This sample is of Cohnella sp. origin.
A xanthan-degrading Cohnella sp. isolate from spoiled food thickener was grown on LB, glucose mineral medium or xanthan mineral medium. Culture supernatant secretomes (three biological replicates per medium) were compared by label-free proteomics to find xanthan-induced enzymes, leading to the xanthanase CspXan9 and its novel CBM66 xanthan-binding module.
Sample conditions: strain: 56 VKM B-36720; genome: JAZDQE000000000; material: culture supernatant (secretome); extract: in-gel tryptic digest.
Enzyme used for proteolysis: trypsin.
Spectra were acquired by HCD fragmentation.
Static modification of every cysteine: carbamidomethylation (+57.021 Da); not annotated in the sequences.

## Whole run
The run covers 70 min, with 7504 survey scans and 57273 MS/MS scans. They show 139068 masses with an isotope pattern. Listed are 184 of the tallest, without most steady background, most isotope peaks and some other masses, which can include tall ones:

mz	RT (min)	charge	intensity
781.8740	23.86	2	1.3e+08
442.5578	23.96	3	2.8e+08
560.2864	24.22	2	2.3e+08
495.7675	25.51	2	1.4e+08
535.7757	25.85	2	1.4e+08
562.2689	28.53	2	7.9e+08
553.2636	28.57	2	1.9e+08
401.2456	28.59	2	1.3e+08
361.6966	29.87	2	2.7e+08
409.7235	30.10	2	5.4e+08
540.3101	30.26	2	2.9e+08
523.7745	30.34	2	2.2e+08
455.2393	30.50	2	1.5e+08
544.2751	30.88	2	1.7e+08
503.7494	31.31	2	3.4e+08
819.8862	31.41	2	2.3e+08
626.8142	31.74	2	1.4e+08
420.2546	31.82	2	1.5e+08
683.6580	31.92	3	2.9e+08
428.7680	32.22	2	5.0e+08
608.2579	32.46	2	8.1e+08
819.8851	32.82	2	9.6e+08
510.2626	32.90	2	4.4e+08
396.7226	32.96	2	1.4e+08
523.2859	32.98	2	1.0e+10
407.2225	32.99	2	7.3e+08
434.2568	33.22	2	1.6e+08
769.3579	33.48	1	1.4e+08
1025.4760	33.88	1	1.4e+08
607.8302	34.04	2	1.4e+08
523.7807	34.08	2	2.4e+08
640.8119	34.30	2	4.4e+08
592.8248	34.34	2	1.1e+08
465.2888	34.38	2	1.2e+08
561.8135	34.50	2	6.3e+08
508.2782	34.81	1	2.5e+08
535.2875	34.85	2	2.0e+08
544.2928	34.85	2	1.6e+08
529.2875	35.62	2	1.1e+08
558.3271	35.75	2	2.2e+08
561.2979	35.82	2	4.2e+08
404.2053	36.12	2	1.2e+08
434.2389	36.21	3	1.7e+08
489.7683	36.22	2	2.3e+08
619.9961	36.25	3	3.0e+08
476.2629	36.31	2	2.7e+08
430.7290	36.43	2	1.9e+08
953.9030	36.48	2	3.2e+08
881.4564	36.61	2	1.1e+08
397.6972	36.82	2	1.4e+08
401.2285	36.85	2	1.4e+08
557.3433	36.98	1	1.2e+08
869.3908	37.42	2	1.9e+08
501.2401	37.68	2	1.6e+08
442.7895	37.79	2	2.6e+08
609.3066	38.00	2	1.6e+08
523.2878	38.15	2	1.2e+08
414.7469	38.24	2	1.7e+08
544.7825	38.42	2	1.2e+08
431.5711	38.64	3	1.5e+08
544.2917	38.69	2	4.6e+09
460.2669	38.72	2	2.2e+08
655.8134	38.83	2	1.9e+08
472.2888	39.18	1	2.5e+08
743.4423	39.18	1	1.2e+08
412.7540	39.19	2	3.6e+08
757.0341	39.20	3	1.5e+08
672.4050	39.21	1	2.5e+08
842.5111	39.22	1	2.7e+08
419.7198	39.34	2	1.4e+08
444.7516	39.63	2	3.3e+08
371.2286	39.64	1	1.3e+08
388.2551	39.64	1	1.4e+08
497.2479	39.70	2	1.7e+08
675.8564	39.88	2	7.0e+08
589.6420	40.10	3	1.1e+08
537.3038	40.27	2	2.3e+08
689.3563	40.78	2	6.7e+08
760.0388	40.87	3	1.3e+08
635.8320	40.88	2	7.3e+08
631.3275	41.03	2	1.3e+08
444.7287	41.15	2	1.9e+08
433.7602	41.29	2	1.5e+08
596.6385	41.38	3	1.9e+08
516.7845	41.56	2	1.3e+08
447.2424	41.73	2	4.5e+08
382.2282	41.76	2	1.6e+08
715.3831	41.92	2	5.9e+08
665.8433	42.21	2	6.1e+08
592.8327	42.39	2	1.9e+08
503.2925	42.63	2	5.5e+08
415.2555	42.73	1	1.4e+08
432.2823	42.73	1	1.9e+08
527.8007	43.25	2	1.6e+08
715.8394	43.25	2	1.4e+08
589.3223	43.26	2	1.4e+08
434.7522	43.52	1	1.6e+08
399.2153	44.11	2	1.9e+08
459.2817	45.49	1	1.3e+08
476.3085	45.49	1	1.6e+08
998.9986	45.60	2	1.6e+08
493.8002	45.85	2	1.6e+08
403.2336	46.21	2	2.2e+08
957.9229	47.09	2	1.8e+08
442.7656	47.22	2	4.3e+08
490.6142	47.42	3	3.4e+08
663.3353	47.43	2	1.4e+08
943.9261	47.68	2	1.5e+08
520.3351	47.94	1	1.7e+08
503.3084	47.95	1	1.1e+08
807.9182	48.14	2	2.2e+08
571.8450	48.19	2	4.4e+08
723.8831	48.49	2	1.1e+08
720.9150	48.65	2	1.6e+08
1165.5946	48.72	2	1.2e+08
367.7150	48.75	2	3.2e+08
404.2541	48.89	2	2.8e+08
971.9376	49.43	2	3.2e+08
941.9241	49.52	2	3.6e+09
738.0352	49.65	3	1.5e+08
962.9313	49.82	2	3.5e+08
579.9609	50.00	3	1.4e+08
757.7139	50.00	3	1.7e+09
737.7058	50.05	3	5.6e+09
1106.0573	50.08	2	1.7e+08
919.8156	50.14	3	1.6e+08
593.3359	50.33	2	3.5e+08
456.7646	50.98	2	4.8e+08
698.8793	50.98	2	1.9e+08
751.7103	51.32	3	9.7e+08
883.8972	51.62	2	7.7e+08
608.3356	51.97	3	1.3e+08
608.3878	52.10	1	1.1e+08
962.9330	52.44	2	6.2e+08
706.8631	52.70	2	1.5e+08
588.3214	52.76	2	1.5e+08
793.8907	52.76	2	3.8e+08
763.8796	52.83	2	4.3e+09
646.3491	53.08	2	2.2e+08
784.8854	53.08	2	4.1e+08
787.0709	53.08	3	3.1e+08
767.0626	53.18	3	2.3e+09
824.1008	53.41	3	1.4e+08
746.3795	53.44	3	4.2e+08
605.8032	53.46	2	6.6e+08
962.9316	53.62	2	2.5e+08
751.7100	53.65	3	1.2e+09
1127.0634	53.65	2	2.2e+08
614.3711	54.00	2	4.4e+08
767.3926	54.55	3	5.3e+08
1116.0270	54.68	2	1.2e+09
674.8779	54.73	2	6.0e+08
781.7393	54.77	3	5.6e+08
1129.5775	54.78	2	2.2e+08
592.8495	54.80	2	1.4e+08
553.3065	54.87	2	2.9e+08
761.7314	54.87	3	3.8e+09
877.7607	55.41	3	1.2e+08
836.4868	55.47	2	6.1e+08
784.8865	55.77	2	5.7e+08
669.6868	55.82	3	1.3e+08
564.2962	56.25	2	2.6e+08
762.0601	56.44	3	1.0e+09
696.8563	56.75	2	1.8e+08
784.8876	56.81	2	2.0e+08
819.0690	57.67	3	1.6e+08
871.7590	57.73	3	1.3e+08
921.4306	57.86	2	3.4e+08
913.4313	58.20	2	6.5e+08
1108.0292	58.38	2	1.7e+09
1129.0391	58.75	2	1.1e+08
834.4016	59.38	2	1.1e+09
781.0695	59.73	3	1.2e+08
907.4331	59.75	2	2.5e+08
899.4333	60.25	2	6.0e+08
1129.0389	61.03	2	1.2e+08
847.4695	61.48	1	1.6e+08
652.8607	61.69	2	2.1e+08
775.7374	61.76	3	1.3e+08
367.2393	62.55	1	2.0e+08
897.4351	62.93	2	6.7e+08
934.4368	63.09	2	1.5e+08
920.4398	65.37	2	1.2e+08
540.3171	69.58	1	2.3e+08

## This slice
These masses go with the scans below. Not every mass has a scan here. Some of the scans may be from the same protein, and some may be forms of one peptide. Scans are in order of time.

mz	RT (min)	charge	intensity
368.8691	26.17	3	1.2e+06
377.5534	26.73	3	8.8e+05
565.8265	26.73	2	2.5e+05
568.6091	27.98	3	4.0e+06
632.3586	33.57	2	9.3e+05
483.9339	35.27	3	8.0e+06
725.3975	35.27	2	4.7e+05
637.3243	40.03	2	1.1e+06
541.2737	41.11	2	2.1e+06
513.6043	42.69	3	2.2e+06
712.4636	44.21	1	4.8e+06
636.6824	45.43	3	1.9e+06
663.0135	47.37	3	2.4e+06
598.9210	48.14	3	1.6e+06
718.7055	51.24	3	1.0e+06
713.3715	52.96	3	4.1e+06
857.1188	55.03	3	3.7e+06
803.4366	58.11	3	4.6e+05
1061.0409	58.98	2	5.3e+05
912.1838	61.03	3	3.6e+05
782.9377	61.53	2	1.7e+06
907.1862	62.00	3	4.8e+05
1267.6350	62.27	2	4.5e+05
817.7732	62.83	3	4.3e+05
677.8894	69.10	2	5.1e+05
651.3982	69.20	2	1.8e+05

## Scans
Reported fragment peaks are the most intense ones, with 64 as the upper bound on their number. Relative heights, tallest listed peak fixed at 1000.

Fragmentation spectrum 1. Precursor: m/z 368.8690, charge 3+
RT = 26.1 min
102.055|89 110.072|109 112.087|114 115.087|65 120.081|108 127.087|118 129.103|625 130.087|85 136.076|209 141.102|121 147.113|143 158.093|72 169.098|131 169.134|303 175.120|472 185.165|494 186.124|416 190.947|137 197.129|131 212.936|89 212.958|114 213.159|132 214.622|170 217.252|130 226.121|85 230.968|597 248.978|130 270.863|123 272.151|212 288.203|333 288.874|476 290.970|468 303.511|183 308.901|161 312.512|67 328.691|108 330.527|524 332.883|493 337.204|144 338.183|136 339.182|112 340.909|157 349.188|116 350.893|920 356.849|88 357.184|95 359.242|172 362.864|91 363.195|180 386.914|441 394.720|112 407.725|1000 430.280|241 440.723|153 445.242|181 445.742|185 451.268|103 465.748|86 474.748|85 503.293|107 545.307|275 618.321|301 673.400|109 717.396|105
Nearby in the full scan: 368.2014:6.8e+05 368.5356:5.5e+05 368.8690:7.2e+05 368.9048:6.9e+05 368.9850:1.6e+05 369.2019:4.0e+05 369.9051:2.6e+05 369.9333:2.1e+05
Top candidate: DRRPELYR
Match confidence: 90%
From: N-carbamoylputrescine amidase (aguB, A0ABT6TQ05, Cohnella hashimotonis)
Matched peaks: imm. E 102.055, imm. R-NH3 112.087, imm. Y 136.076, y1-NH3 158.093, y1 175.120, b3(2+) 214.622, y7(3+) 330.527, y2 338.183, y5(2+) 339.182, precursor-H2O(3+) 362.864, precursor-NH3(3+) 363.195, y3 451.268, b7(2+) 465.748

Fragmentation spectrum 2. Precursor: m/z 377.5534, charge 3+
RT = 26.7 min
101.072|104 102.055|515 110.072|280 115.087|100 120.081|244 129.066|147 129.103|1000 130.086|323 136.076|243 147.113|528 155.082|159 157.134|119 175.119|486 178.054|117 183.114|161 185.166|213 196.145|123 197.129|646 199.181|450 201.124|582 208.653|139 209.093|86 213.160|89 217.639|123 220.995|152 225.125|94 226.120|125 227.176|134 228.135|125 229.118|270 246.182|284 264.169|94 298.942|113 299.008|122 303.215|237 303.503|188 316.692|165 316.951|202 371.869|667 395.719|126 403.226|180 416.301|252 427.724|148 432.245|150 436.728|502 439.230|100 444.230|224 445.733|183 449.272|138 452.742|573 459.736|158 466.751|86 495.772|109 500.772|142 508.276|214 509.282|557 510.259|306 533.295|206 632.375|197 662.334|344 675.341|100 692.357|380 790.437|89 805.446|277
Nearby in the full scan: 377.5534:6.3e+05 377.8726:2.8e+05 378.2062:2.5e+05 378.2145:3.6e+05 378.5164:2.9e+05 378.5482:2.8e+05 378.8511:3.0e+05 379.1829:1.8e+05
Top candidate: LLNKETGEVK
Match confidence: 99%
From: DNA-directed RNA polymerase subunit beta (rpoB, A0ABT6T956, Cohnella hashimotonis)
Matched peaks: imm. E 102.055, y1-H2O 129.103, y1-NH3 130.086, y1 147.113, a2 199.181, b2 227.176, y2 246.182, y7(2+) 395.719, y4 432.245, y8-NH3(2+) 444.230, y8(2+) 452.742, y9-NH3(2+) 500.772, y9(2+) 509.282, y5 533.295, y6 662.334, y7 790.437

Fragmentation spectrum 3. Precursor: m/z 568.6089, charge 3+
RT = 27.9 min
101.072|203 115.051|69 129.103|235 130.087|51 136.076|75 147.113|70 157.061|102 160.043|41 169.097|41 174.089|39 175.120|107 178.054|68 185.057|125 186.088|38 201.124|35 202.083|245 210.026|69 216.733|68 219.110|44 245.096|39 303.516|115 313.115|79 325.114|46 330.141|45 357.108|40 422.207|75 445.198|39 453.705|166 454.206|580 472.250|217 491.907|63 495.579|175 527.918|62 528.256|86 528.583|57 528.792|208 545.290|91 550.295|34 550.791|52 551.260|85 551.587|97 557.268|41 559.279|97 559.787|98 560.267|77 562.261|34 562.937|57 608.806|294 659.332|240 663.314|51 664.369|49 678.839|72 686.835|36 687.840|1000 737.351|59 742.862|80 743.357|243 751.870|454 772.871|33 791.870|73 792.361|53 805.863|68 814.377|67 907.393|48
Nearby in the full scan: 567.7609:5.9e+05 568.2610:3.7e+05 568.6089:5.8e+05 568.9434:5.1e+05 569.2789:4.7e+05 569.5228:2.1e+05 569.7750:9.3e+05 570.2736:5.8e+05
Top candidate: SNQGTCINQRPICR
Match confidence: 99%
From: DNA-directed RNA polymerase subunit beta (rpoB, A0ABT6T956, Cohnella hashimotonis)
Matched peaks: imm. Q 101.072, a2 174.089, y1 175.120, b2-NH3 185.057, internal QG 186.088, b2 202.083, b3-NH3 313.115, b3 330.141, y7(2+) 472.250, y4-NH3 528.256, y8(2+) 528.792, y4 545.290, precursor-NH3(3+) 562.937, y9(2+) 608.806, y10(2+) 659.332, y11-H2O(2+) 678.839, y11(2+) 687.840, y12-H2O(2+) 742.862, y12-NH3(2+) 743.357, y12(2+) 751.870

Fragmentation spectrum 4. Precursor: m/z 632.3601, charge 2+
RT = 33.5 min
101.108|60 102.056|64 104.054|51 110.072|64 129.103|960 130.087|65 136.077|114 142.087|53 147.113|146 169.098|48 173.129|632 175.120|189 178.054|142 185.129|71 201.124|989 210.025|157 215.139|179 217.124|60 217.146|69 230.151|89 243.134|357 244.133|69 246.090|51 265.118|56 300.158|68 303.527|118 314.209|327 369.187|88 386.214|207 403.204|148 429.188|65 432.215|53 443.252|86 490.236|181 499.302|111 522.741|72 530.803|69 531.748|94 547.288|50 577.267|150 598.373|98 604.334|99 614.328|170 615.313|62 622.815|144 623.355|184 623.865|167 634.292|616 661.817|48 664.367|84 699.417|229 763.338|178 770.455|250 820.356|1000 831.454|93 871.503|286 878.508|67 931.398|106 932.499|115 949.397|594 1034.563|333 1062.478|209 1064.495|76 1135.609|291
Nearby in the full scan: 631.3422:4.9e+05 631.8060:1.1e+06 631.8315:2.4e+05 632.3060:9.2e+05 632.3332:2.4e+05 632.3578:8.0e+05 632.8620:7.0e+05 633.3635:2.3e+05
Top candidate: KTYTATVIPNR
Match confidence: 99%
From: DNA-directed RNA polymerase subunit beta (rpoB, A0ABT6T956, Cohnella hashimotonis)
Matched peaks: a1 101.108, imm. Y 136.077, y1 175.120, b2 230.151, y3-NH3 369.187, y3 386.214, y4 499.302, b5-H2O 547.288, y5 598.373, precursor-H2O(2+) 623.355, y6 699.417, y7 770.455, y8 871.503, b8 878.508, y9 1034.563, y10 1135.609
Likely co-fragmented peptide: SLLEGEGSSGGGGR, 2+, precursor 631.81. Ions: b2 201.124, b3 314.209, y5 403.204, b4 443.252, y6 490.236, y7 577.267, y8 634.292, y9 763.338, y10 820.356, y11 949.397, y12 1062.478

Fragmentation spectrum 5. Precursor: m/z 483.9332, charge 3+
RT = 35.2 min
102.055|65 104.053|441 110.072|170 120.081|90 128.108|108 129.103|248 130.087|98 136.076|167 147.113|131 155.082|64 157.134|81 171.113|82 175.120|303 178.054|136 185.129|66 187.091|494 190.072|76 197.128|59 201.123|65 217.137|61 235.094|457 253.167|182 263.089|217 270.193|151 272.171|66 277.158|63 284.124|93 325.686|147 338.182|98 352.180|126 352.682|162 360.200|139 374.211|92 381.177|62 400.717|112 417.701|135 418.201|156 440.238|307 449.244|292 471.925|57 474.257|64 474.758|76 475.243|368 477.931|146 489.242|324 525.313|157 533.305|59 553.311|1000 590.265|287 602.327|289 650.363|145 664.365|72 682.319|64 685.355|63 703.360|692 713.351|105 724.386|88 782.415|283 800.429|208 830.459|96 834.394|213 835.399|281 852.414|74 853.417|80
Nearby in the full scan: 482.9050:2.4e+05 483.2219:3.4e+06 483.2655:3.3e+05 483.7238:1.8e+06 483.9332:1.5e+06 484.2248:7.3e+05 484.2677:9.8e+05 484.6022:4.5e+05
Top candidate: LRPGEPPTLENAR
Match confidence: 99%
From: DNA-directed RNA polymerase subunit beta (rpoB, A0ABT6T956, Cohnella hashimotonis)
Matched peaks: imm. E 102.055, internal PG 155.082, y1 175.120, b2-NH3 253.167, b2 270.193, b5(2+) 277.158, internal PGE 284.124, b6(2+) 325.686, y3 360.200, b7(2+) 374.211, internal PGEP 381.177, y7(2+) 400.717, y8-H2O(2+) 440.238, y8(2+) 449.244, precursor-H2O(3+) 477.931, y4 489.242, a5 525.313, b5 553.311, y5 602.327, b6 650.363, y7-H2O 782.415, y7 800.429, b8-H2O 830.459

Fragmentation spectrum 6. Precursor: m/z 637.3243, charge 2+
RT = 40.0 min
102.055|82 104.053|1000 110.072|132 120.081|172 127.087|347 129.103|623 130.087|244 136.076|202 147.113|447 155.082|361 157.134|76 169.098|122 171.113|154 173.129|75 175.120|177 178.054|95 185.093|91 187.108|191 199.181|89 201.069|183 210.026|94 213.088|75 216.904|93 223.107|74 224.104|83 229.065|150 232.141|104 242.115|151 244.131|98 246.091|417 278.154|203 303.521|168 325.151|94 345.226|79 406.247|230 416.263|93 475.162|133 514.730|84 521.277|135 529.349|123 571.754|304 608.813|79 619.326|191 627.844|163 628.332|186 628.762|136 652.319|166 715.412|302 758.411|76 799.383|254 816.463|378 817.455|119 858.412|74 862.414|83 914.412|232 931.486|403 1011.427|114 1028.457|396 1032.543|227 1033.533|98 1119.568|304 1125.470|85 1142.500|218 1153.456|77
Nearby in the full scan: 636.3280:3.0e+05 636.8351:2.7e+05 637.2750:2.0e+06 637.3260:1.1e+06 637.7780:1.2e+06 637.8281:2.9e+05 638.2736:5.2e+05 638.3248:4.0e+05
Top candidate: GPSTDTGELALGR
Match confidence: 99%
From: DNA-directed RNA polymerase subunit beta (rpoB, A0ABT6T956, Cohnella hashimotonis)
Matched peaks: imm. E 102.055, a2 127.087, b2 155.082, y1 175.120, b3-H2O 224.104, y2 232.141, b3 242.115, b4-H2O 325.151, y3 345.226, y4 416.263, y5 529.349, y12(2+) 608.813, y7 715.412, y8 816.463, y9 931.486, y10 1032.543, y11 1119.568

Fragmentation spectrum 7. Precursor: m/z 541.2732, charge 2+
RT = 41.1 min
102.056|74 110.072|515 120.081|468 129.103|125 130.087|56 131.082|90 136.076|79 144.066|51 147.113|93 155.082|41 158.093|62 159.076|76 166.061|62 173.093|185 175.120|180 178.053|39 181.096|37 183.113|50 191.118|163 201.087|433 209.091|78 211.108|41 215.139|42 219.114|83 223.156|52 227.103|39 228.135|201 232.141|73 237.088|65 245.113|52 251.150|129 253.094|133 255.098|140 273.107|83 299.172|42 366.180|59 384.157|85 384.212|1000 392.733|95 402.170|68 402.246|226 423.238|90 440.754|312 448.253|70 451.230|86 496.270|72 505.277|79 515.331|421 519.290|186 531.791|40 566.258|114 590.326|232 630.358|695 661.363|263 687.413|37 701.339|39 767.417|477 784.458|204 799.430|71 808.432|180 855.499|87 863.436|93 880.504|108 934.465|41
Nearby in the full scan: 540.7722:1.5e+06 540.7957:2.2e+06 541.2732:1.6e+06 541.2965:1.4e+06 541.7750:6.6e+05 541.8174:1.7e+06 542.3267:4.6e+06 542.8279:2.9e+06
Top candidate: FADDM(ox)VIVR
Match confidence: 90%
From: DNA-directed RNA polymerase subunit beta (rpoB, A0ABT6T956, Cohnella hashimotonis)
Matched peaks: imm. F 120.081, y1-NH3 158.093, y1 175.120, a2 191.118, b2 219.114, y7-CH4SO 799.430, y7 863.436, y8 934.465

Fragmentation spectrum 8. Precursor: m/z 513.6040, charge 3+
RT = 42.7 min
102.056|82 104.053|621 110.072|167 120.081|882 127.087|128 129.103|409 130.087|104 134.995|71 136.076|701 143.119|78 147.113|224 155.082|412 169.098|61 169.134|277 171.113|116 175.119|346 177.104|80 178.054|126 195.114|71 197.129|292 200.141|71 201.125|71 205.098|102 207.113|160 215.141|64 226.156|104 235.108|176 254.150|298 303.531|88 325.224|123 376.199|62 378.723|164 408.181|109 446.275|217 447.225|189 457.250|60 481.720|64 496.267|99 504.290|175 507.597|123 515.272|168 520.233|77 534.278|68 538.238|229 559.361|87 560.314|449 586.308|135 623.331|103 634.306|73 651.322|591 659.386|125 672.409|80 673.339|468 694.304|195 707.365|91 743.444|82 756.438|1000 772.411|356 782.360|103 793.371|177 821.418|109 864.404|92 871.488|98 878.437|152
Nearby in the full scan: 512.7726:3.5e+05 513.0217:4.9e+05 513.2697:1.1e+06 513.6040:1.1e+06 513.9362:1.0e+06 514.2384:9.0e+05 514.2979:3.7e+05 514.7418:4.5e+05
Top candidate: GHAASNLMPVIASNR selected as M+1
Match confidence: 99%
From: N-carbamoylputrescine amidase (aguB, A0ABT6TQ05, Cohnella hashimotonis)
Matched peaks: imm. M 104.053, imm. H 110.072, y1 175.119, y3 376.199, y7(2+) 378.723, precursor-NH3(3+) 507.597, b6 538.238, y5 560.314, a7 623.331, b7 651.322, y6 659.386, b14-H2O(2+) 673.339, y7 756.438, b8 782.360

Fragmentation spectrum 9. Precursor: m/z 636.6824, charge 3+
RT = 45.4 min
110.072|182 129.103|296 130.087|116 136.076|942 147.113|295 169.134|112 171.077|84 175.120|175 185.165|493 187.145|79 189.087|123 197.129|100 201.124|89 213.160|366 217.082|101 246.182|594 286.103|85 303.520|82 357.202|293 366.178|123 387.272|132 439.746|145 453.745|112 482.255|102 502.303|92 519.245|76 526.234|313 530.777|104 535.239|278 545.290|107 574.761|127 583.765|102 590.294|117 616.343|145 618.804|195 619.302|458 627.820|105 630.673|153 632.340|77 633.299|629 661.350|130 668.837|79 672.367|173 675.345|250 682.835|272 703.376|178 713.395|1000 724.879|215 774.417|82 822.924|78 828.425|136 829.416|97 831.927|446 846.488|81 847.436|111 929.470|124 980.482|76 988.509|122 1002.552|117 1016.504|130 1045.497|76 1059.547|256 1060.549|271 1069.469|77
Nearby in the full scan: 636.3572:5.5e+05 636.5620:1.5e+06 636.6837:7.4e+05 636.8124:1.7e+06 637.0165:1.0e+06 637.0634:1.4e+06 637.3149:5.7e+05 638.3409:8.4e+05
Top candidate: DTSLRVPHGTDGIVVDVK
Match confidence: 99%
From: DNA-directed RNA polymerase subunit beta (rpoB, A0ABT6T956, Cohnella hashimotonis)
Matched peaks: imm. H 110.072, y1-H2O 129.103, y1-NH3 130.087, y1 147.113, a2 189.087, b2 217.082, y2 246.182, b3-H2O 286.103, b8(2+) 453.745, b9(2+) 482.255, b11(2+) 590.294, b12(2+) 618.804, precursor-H2O(3+) 630.673, b6 672.367, b13(2+) 675.345, b14(2+) 724.879, b15(2+) 774.417, b16-H2O(2+) 822.924, b16(2+) 831.927, y10 1002.552

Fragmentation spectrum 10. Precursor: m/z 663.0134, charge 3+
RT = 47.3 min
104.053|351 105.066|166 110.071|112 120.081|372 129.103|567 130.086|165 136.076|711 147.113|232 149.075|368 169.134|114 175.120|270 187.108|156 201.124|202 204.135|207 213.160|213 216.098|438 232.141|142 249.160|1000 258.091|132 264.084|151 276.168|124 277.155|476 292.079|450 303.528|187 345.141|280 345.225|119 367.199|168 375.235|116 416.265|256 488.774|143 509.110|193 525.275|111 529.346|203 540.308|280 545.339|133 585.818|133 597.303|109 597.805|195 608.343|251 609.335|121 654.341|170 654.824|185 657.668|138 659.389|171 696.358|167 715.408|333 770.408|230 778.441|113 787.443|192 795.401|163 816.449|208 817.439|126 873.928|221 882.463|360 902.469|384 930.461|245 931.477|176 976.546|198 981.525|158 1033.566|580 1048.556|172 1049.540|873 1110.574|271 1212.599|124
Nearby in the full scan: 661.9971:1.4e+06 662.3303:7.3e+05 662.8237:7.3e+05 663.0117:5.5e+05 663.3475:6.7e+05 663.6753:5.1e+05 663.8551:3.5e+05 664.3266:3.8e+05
Top candidate: KGDILADGPSTDTGELALGR selected as M+1
Match confidence: 90%
From: DNA-directed RNA polymerase subunit beta (rpoB, A0ABT6T956, Cohnella hashimotonis)
Matched peaks: y1 175.120, y2 232.141, y3 345.225, y4 416.265, y5 529.346, b7-NH3 696.358, y7 715.408, b8 770.408, y8 816.449, y9 931.477

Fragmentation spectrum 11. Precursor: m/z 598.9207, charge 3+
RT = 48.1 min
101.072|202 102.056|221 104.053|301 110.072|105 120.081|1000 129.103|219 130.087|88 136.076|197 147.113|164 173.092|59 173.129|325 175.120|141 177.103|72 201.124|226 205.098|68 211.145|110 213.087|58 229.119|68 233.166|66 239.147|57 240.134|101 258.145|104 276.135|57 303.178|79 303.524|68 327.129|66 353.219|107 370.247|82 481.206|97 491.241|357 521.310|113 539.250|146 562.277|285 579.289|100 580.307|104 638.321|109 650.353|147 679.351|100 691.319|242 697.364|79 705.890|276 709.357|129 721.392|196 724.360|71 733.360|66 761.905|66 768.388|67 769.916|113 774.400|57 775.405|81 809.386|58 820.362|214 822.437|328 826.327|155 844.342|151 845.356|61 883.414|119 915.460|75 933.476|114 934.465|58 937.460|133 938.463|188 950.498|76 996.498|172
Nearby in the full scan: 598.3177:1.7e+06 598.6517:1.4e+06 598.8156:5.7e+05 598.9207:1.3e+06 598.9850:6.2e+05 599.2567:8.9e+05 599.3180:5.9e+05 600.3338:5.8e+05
Top candidate: EHDVFDTMEEAGMQR
Match confidence: 99%
From: DNA-directed RNA polymerase subunit beta (rpoB, A0ABT6T956, Cohnella hashimotonis)
Matched peaks: imm. Q 101.072, a1 102.056, imm. M 104.053, imm. H 110.072, imm. F 120.081, y1 175.120, y2 303.178, b4 481.206, y4 491.241, y5 562.277, y6 691.319, y7 820.362, b7 844.342

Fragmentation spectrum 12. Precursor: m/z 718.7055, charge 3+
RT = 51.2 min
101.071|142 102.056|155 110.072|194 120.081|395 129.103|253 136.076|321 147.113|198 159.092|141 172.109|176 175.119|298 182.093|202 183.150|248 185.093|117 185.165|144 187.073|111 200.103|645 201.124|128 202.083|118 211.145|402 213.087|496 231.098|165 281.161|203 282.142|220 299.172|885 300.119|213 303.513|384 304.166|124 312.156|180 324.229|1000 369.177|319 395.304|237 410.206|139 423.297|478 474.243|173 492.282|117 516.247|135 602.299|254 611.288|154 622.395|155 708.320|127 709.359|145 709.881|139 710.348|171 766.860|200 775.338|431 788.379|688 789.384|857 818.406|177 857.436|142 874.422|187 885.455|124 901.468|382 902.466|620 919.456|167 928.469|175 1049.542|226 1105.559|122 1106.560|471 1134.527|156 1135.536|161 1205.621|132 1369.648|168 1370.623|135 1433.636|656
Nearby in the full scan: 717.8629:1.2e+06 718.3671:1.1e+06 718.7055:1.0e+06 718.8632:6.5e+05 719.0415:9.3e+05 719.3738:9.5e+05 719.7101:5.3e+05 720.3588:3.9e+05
Top candidate: QAVPLLVPDSPYVGTGM(ox)EHK
Match confidence: 90%
From: DNA-directed RNA polymerase subunit beta (rpoB, A0ABT6T956, Cohnella hashimotonis)
Matched peaks: a1 101.071, imm. E 102.056, imm. H 110.072, y1-H2O 129.103, imm. Y 136.076, y1 147.113, a2 172.109, b2-H2O 182.093, b2 200.103, b3-H2O 281.161, b3-NH3 282.142, b3 299.172, internal PDS 300.119, internal VPD 312.156, internal PLL 324.229, internal VPLL 423.297, b5-NH3 492.282, y11(2+) 611.288, b6 622.395, y13-H2O(2+) 708.320, y14(2+) 766.860, y7 775.338, y17-H2O(2+) 919.456, y17(2+) 928.469, y10 1134.527, y10+i 1135.536, y13-CH4SO 1369.648, y13 1433.636
Likely co-fragmented peptide: ETVGFIWQNNAR, 2+, precursor 717.86. Ions: y1 175.119, b2 231.098, y4 474.243, y5 602.299, y6 788.379, y7 901.468, y9 1105.559

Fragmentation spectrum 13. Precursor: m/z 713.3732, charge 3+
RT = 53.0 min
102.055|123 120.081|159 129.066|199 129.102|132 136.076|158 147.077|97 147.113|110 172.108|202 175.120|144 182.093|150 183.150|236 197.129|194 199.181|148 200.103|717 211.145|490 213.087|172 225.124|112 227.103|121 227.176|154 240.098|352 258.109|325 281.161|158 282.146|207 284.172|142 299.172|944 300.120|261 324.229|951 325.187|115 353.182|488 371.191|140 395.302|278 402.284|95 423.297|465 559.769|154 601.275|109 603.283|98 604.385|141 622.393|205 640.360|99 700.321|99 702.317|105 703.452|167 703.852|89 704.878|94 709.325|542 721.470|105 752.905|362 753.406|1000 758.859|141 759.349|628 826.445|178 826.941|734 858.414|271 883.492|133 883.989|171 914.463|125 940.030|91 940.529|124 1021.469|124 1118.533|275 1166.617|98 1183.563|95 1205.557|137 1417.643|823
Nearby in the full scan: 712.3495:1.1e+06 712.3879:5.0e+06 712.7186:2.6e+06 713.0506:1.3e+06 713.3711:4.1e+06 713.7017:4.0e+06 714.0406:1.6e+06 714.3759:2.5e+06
Against scan 12, the neutral mass is about 16.00 Da lighter. The peaks in common include that scan's b2, b3, b6 and y1. Moved by the same mass, divided by the ion's charge: that scan's y7 to 759.349, y10 to 1118.533, y11(2+) to 603.283, y13 to 1417.643, y14(2+) to 758.859.
Top candidate: QAVPLLVPDSPYVGTGMEHK
Match confidence: 99%
From: DNA-directed RNA polymerase subunit beta (rpoB, A0ABT6T956, Cohnella hashimotonis)
Matched peaks: imm. E 102.055, y1-H2O 129.102, imm. Y 136.076, y1 147.113, a2 172.108, b2-H2O 182.093, internal PL-CO 183.150, internal VP 197.129, internal LL-CO 199.181, b2 200.103, internal PL 211.145, internal PD 213.087, internal LL 227.176, b3-H2O 281.161, b3-NH3 282.146, y2 284.172, b3 299.172, internal PDS 300.120, internal PLL 324.229, internal VPLL 423.297, y10(2+) 559.769, y5 601.275, y11(2+) 603.283, b6-H2O 604.385, b6 622.393, y13-H2O(2+) 700.321, b7-H2O 703.452, y13(2+) 709.325, y14(2+) 758.859, y7 759.349, y8 858.414, y9 1021.469, y10 1118.533, y11 1205.557, y13 1417.643

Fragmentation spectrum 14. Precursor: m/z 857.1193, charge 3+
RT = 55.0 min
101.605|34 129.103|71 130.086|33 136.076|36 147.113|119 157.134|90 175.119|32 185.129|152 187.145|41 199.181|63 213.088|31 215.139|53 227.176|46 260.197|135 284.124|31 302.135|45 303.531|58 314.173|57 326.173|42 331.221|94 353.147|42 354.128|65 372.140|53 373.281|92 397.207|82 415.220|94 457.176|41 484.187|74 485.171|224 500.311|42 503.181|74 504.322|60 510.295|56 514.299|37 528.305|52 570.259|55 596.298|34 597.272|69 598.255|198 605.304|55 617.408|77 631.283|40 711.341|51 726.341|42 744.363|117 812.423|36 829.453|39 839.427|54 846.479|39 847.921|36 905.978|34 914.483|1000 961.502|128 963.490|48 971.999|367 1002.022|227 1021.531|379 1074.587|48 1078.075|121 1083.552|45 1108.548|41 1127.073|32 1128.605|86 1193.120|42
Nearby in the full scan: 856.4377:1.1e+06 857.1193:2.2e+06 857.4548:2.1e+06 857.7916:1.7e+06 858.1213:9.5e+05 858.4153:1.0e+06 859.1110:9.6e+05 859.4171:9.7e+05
Top candidate: LAETLVDPSTGEIIAESGQVIDRR
Match confidence: 90%
From: DNA-directed RNA polymerase subunit beta (rpoB, A0ABT6T956, Cohnella hashimotonis)
Matched peaks: a2 157.134, y1 175.119, b2 185.129, internal TL-CO 187.145, internal II-CO 199.181, internal DP 213.088, internal TL 215.139, internal II 227.176, internal AET-H2O 284.124, internal AET 302.135, b3 314.173, y2 331.221, b4-H2O 397.207, b4 415.220, a5 500.311, b5-H2O 510.295, b5 528.305, y17-NH3(2+) 905.978, y17(2+) 914.483, y18-NH3(2+) 963.490, y18(2+) 971.999, y19(2+) 1021.531, y20(2+) 1078.075, y21(2+) 1128.605, y22(2+) 1193.120

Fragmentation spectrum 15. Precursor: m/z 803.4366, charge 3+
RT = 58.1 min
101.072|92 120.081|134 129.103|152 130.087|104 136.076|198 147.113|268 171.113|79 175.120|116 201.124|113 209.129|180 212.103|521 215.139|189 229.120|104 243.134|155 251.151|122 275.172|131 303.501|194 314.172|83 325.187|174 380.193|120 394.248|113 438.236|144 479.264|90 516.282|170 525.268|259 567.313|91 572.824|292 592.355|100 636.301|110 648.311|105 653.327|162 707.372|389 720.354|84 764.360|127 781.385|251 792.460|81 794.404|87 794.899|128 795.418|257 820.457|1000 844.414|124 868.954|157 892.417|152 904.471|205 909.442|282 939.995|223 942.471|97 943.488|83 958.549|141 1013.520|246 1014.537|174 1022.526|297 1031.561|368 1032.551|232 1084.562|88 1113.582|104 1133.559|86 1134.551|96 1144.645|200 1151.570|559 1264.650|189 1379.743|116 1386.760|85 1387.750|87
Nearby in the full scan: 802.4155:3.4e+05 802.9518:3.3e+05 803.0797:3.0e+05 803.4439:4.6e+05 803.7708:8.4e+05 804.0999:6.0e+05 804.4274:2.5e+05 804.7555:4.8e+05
Top candidate: IHEVLDIPNLIEIQQQSYQK
Match confidence: 99%
From: DNA-directed RNA polymerase subunit beta (rpoB, A0ABT6T956, Cohnella hashimotonis)
Matched peaks: imm. Q 101.072, y1-H2O 129.103, y1-NH3 130.087, imm. Y 136.076, y1 147.113, internal EV-CO 201.124, internal PN 212.103, internal IE-CO 215.139, internal EV 229.120, internal IE 243.134, b2 251.151, y2 275.172, internal IPN 325.187, b3 380.193, y3 438.236, b4 479.264, b9(2+) 516.282, y4 525.268, internal PNLIE 567.313, b10(2+) 572.824, y5-NH3 636.301, y5 653.327, b6 707.372, y6-NH3 764.360, y6 781.385, a7 792.460, b7 820.457, y7-NH3 892.417, y7 909.442, b9-NH3 1014.537, y8 1022.526, b9 1031.561, y9-H2O 1133.559, y9-NH3 1134.551, b10 1144.645, y9 1151.570, y10 1264.650, b12 1386.760

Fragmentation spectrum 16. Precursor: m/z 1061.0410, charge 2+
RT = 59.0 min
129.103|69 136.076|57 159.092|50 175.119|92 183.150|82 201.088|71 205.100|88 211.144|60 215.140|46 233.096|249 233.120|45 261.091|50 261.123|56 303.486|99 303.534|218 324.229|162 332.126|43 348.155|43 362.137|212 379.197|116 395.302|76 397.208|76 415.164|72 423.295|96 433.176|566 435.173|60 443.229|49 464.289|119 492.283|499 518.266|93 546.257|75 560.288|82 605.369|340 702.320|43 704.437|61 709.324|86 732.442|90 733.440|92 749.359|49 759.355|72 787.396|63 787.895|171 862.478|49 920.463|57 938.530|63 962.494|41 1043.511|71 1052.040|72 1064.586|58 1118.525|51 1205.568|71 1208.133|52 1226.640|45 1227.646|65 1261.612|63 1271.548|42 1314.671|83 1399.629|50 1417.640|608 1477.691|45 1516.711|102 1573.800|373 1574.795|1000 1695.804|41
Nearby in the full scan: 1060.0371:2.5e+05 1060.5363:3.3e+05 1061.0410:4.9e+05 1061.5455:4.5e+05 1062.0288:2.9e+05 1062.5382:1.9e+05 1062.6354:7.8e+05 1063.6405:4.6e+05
Compared with scan 13, this peptide measures about 17.03 Da lighter. Shared peaks include that scan's y7, y10, y11, y13 and y13(2+). Shifted by that mass: scan 13's b6 to 605.369.
Top candidate: (pyro)-QAVPLLVPDSPYVGTGMEHK
Match confidence: 90%
From: DNA-directed RNA polymerase subunit beta (rpoB, A0ABT6T956, Cohnella hashimotonis)
Matched peaks: y1-H2O 129.103, imm. Y 136.076, internal PLL 324.229, internal SPY 348.155, b4 379.197, internal VPLL 423.295, a5 464.289, b5 492.283, b6 605.369, y6 702.320, b7 704.437, y13(2+) 709.324, y7 759.355, y17(2+) 920.463, precursor-H2O(2+) 1052.040, y10 1118.525, y11 1205.568, y13-H2O 1399.629, y13 1417.640, y14 1516.711

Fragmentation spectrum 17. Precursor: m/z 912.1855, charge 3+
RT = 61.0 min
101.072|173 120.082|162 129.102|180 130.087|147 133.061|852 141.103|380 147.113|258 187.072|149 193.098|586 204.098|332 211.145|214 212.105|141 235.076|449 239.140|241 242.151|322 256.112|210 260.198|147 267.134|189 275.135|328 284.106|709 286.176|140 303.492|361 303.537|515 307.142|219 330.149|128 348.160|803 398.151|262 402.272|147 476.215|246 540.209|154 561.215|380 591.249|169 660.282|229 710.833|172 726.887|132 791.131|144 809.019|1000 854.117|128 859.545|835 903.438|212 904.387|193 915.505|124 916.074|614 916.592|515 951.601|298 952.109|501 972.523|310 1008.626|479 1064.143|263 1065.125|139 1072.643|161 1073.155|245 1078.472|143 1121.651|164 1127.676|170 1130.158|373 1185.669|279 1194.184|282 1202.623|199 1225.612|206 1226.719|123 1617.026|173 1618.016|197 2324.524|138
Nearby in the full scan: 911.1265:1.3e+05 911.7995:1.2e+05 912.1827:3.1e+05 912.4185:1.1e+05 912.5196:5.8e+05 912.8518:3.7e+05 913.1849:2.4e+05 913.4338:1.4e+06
Top candidate: M(ox)SIQDQNAITPQALINIRPVIAAIK
Match confidence: 99%
From: DNA-directed RNA polymerase subunit beta (rpoB, A0ABT6T956, Cohnella hashimotonis)
Matched peaks: imm. Q 101.072, y1-H2O 129.102, y1-NH3 130.087, y1 147.113, b2 235.076, internal IQ 242.151, y2 260.198, internal AIT 286.176, b3-H2O 330.149, b3 348.160, y4 402.272, b4 476.215, b5 591.249, y15(2+) 809.019, y16(2+) 859.545, b8 904.387, y17(2+) 916.074, y18(2+) 951.601, y18(2+)+i 952.109, y19(2+) 1008.626, y20-NH3(2+) 1064.143, y20(2+) 1072.643, y21-NH3(2+) 1121.651, y21(2+) 1130.158, y22-NH3(2+) 1185.669, y22(2+) 1194.184, y15 1617.026, y15+i 1618.016

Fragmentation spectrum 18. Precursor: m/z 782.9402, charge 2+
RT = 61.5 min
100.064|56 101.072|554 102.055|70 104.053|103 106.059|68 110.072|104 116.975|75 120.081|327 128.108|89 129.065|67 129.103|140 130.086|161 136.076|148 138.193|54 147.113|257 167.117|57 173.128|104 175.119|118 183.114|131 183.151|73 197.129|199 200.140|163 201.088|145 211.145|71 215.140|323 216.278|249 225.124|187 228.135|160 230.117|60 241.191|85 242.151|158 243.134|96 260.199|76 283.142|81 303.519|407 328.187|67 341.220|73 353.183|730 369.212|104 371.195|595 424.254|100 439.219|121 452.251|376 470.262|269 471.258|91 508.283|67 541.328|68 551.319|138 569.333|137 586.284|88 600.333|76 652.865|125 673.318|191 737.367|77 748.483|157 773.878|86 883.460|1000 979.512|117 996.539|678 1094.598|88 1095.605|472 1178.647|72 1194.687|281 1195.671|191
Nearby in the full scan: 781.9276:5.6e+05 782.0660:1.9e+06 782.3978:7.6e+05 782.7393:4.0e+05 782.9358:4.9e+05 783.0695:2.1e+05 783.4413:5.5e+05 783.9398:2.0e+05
Top candidate: ELQVVLPISFYEK
Match confidence: 99%
From: N-carbamoylputrescine amidase (aguB, A0ABT6TQ05, Cohnella hashimotonis)
Matched peaks: imm. Q 101.072, a1 102.055, imm. F 120.081, y1-H2O 129.103, y1-NH3 130.086, imm. Y 136.076, y1 147.113, internal LP-CO 183.151, internal QV-CO 200.140, internal LP 211.145, a2 215.140, b2-H2O 225.124, internal QV 228.135, internal LQ 242.151, b2 243.134, internal LQV 341.220, b3-H2O 353.183, b3 371.195, y3 439.219, b4-H2O 452.251, b4 470.262, b5-H2O 551.319, b5 569.333, y4 586.284, y11-H2O(2+) 652.865, y5 673.318, y7 883.460, y8-NH3 979.512, y8 996.539, y9 1095.605, y10 1194.687

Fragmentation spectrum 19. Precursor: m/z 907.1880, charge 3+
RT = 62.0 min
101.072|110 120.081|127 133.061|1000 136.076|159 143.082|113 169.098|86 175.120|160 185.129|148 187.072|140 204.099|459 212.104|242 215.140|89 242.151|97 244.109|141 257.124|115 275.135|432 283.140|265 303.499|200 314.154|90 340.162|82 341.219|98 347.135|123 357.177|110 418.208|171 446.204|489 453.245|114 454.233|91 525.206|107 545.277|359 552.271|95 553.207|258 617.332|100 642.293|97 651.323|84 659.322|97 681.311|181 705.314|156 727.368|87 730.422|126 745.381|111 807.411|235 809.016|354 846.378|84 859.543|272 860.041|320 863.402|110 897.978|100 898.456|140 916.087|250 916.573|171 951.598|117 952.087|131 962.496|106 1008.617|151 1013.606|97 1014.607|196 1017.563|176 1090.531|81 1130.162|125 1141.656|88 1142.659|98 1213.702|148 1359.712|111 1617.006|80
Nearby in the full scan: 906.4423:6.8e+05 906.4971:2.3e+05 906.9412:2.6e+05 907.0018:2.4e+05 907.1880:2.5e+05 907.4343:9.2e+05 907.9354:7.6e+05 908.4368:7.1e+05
Top candidate: MSIQDQNAITPQALINIRPVIAAIK selected as M+1
Match confidence: 90%
From: DNA-directed RNA polymerase subunit beta (rpoB, A0ABT6T956, Cohnella hashimotonis)
Matched peaks: imm. Q 101.072, b3-H2O 314.154, y15(2+) 809.016, y16(2+) 859.543, y16(2+)+i 860.041, y17(2+) 916.087, y18(2+) 951.598, y19(2+) 1008.617, y21(2+) 1130.162, y15 1617.006

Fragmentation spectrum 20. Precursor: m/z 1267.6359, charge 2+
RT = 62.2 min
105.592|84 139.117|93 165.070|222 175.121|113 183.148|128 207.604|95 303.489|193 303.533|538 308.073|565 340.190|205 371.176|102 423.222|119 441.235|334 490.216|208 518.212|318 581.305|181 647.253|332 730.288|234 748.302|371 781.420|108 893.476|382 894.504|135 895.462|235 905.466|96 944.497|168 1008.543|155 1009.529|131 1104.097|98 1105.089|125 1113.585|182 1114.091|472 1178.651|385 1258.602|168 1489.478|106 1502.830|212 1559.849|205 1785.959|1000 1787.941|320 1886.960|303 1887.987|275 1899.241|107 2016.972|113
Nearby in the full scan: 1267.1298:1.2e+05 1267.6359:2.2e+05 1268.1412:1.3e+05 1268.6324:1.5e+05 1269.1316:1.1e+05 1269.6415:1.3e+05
Top candidate: M(ox)CPIETPEGPNIGLINSLSTFAR selected as M+1
Match confidence: 99%
From: DNA-directed RNA polymerase subunit beta (rpoB, A0ABT6T956, Cohnella hashimotonis)
Matched peaks: y1 175.121, b2 308.073, internal CPI 371.176, internal PIET 441.235, a4 490.216, b4 518.212, y5 581.305, b5 647.253, b6-H2O 730.288, b6 748.302, y7 781.420, y17(2+) 893.476, y8 895.462, y9 1008.543, y21-NH3(2+) 1105.089, y21(2+) 1113.585, y21(2+)+i 1114.091, y11 1178.651, precursor-NH3(2+) 1258.602, y14 1502.830, y15 1559.849, y17 1785.959

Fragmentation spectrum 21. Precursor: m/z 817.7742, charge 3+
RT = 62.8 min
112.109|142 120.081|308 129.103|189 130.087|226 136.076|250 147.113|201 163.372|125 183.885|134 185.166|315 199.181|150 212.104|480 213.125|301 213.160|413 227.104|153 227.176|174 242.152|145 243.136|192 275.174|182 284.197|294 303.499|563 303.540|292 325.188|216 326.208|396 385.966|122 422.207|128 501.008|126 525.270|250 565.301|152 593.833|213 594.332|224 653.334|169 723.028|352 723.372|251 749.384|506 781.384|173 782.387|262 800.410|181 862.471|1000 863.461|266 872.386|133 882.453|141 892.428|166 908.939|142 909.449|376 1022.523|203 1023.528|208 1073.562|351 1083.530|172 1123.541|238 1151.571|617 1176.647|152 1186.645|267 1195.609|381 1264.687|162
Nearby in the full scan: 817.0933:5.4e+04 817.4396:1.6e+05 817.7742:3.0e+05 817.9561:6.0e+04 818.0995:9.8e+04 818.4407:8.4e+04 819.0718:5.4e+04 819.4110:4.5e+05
Relative to scan 15, this peptide measures about 43.01 Da heavier. Recurring here: scan 15's y1, y2, y4, y5, y6, y7, y8 and y9. Shifted by that mass, divided by the ion's charge: that scan's b7 to 863.461, b10(2+) to 594.332.
Top candidate: (carb)-IHEVLDIPNLIEIQQQSYQK
Match confidence: 75%
Also possible: another sequence or form, 25%
From: DNA-directed RNA polymerase subunit beta (rpoB, A0ABT6T956, Cohnella hashimotonis), if the peptide is right
Matched peaks: a1 129.103, y1-NH3 130.087, imm. Y 136.076, y1 147.113, b3(2+) 212.104, y2 275.174, internal IPN 325.188, y4 525.270, b10(2+) 594.332, y5 653.334, y6 781.384, b7 863.461, y7-NH3 892.428, y7 909.449, y8 1022.523, y8+i 1023.528, y9 1151.571

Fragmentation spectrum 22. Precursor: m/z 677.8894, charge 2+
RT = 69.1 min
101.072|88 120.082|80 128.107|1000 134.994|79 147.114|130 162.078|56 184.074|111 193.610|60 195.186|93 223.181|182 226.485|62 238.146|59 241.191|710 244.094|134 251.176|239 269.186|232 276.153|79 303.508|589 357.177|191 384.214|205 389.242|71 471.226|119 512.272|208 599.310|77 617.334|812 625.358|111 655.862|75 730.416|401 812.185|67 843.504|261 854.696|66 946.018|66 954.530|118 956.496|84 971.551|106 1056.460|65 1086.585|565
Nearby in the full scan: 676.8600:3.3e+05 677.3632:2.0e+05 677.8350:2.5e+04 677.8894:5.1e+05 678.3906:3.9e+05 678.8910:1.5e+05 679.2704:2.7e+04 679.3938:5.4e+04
Top candidate: (ac)-LLDQILPMLEK
Match confidence: 85%
Also possible: another sequence or form, 15%
From: DNA-directed RNA polymerase subunit beta (rpoB, A0ABT6T956, Cohnella hashimotonis)
Matched peaks: imm. Q 101.072, a1 128.107, y1 147.114, a2 241.191, internal DQ 244.094, b2-H2O 251.176, b2 269.186, y2 276.153, internal LDQ 357.177, b3 384.214, y3 389.242, internal PMLE 471.226, b4 512.272, y5 617.334, b5 625.358, y6 730.416, y7 843.504, y8-NH3 954.530, y8 971.551, y9 1086.585

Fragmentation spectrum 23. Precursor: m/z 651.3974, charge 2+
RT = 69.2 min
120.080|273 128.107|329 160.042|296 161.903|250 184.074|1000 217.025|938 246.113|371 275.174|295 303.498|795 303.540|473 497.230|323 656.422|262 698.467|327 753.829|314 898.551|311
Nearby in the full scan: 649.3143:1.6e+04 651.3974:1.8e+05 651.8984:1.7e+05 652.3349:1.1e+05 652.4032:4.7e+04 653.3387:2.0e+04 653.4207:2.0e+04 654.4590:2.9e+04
Top candidate: unassigned

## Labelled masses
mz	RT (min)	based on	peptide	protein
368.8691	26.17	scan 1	DRRPELYR	aguB
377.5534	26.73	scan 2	LLNKETGEVK	rpoB
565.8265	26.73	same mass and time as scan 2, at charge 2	LLNKETGEVK	rpoB
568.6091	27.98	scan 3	SNQGTCINQRPICR	rpoB
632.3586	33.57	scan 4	KTYTATVIPNR	rpoB
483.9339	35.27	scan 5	LRPGEPPTLENAR	rpoB
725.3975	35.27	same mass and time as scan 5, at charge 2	LRPGEPPTLENAR	rpoB
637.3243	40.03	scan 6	GPSTDTGELALGR	rpoB
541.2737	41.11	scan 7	FADDM(ox)VIVR	rpoB
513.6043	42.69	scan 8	GHAASNLMPVIASNR selected as M+1	aguB
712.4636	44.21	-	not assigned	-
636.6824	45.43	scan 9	DTSLRVPHGTDGIVVDVK	rpoB
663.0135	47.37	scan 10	KGDILADGPSTDTGELALGR selected as M+1	rpoB
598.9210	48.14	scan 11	EHDVFDTMEEAGMQR	rpoB
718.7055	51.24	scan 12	QAVPLLVPDSPYVGTGM(ox)EHK	rpoB
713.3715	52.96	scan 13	QAVPLLVPDSPYVGTGMEHK	rpoB
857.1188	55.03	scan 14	LAETLVDPSTGEIIAESGQVIDRR	rpoB
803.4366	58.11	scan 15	IHEVLDIPNLIEIQQQSYQK	rpoB
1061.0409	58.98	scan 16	(pyro)-QAVPLLVPDSPYVGTGMEHK	rpoB
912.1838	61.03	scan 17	M(ox)SIQDQNAITPQALINIRPVIAAIK	rpoB
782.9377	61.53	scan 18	ELQVVLPISFYEK	aguB
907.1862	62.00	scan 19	MSIQDQNAITPQALINIRPVIAAIK selected as M+1	rpoB
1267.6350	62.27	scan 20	M(ox)CPIETPEGPNIGLINSLSTFAR selected as M+1	rpoB
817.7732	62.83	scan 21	(carb)-IHEVLDIPNLIEIQQQSYQK (uncertain)	rpoB, if the peptide is right
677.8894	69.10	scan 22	(ac)-LLDQILPMLEK	rpoB
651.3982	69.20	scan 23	not assigned	-

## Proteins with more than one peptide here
- Scans 1, 8 and 18: 3 peptides of N-carbamoylputrescine amidase (aguB, A0ABT6TQ05, Cohnella hashimotonis). These scans cover residues 80-92, 200-214 and 273-280 of its 291 residues.
- Scans 2, 3, 4, 5, 6, 7, 9, 10, 11, 12, 13, 14, 15, 16, 17, 19, 20 and 22: 15 peptides of DNA-directed RNA polymerase subunit beta (rpoB, A0ABT6T956, Cohnella hashimotonis). These scans cover residues 19-38, 97-106, 155-165, 239-251, 289-323, 432-456, 511-533, 584-592, 646-665, 718-731, 738-757, 874-891 and 997-1011 of its 1180 residues. Scan 21 may belong here too.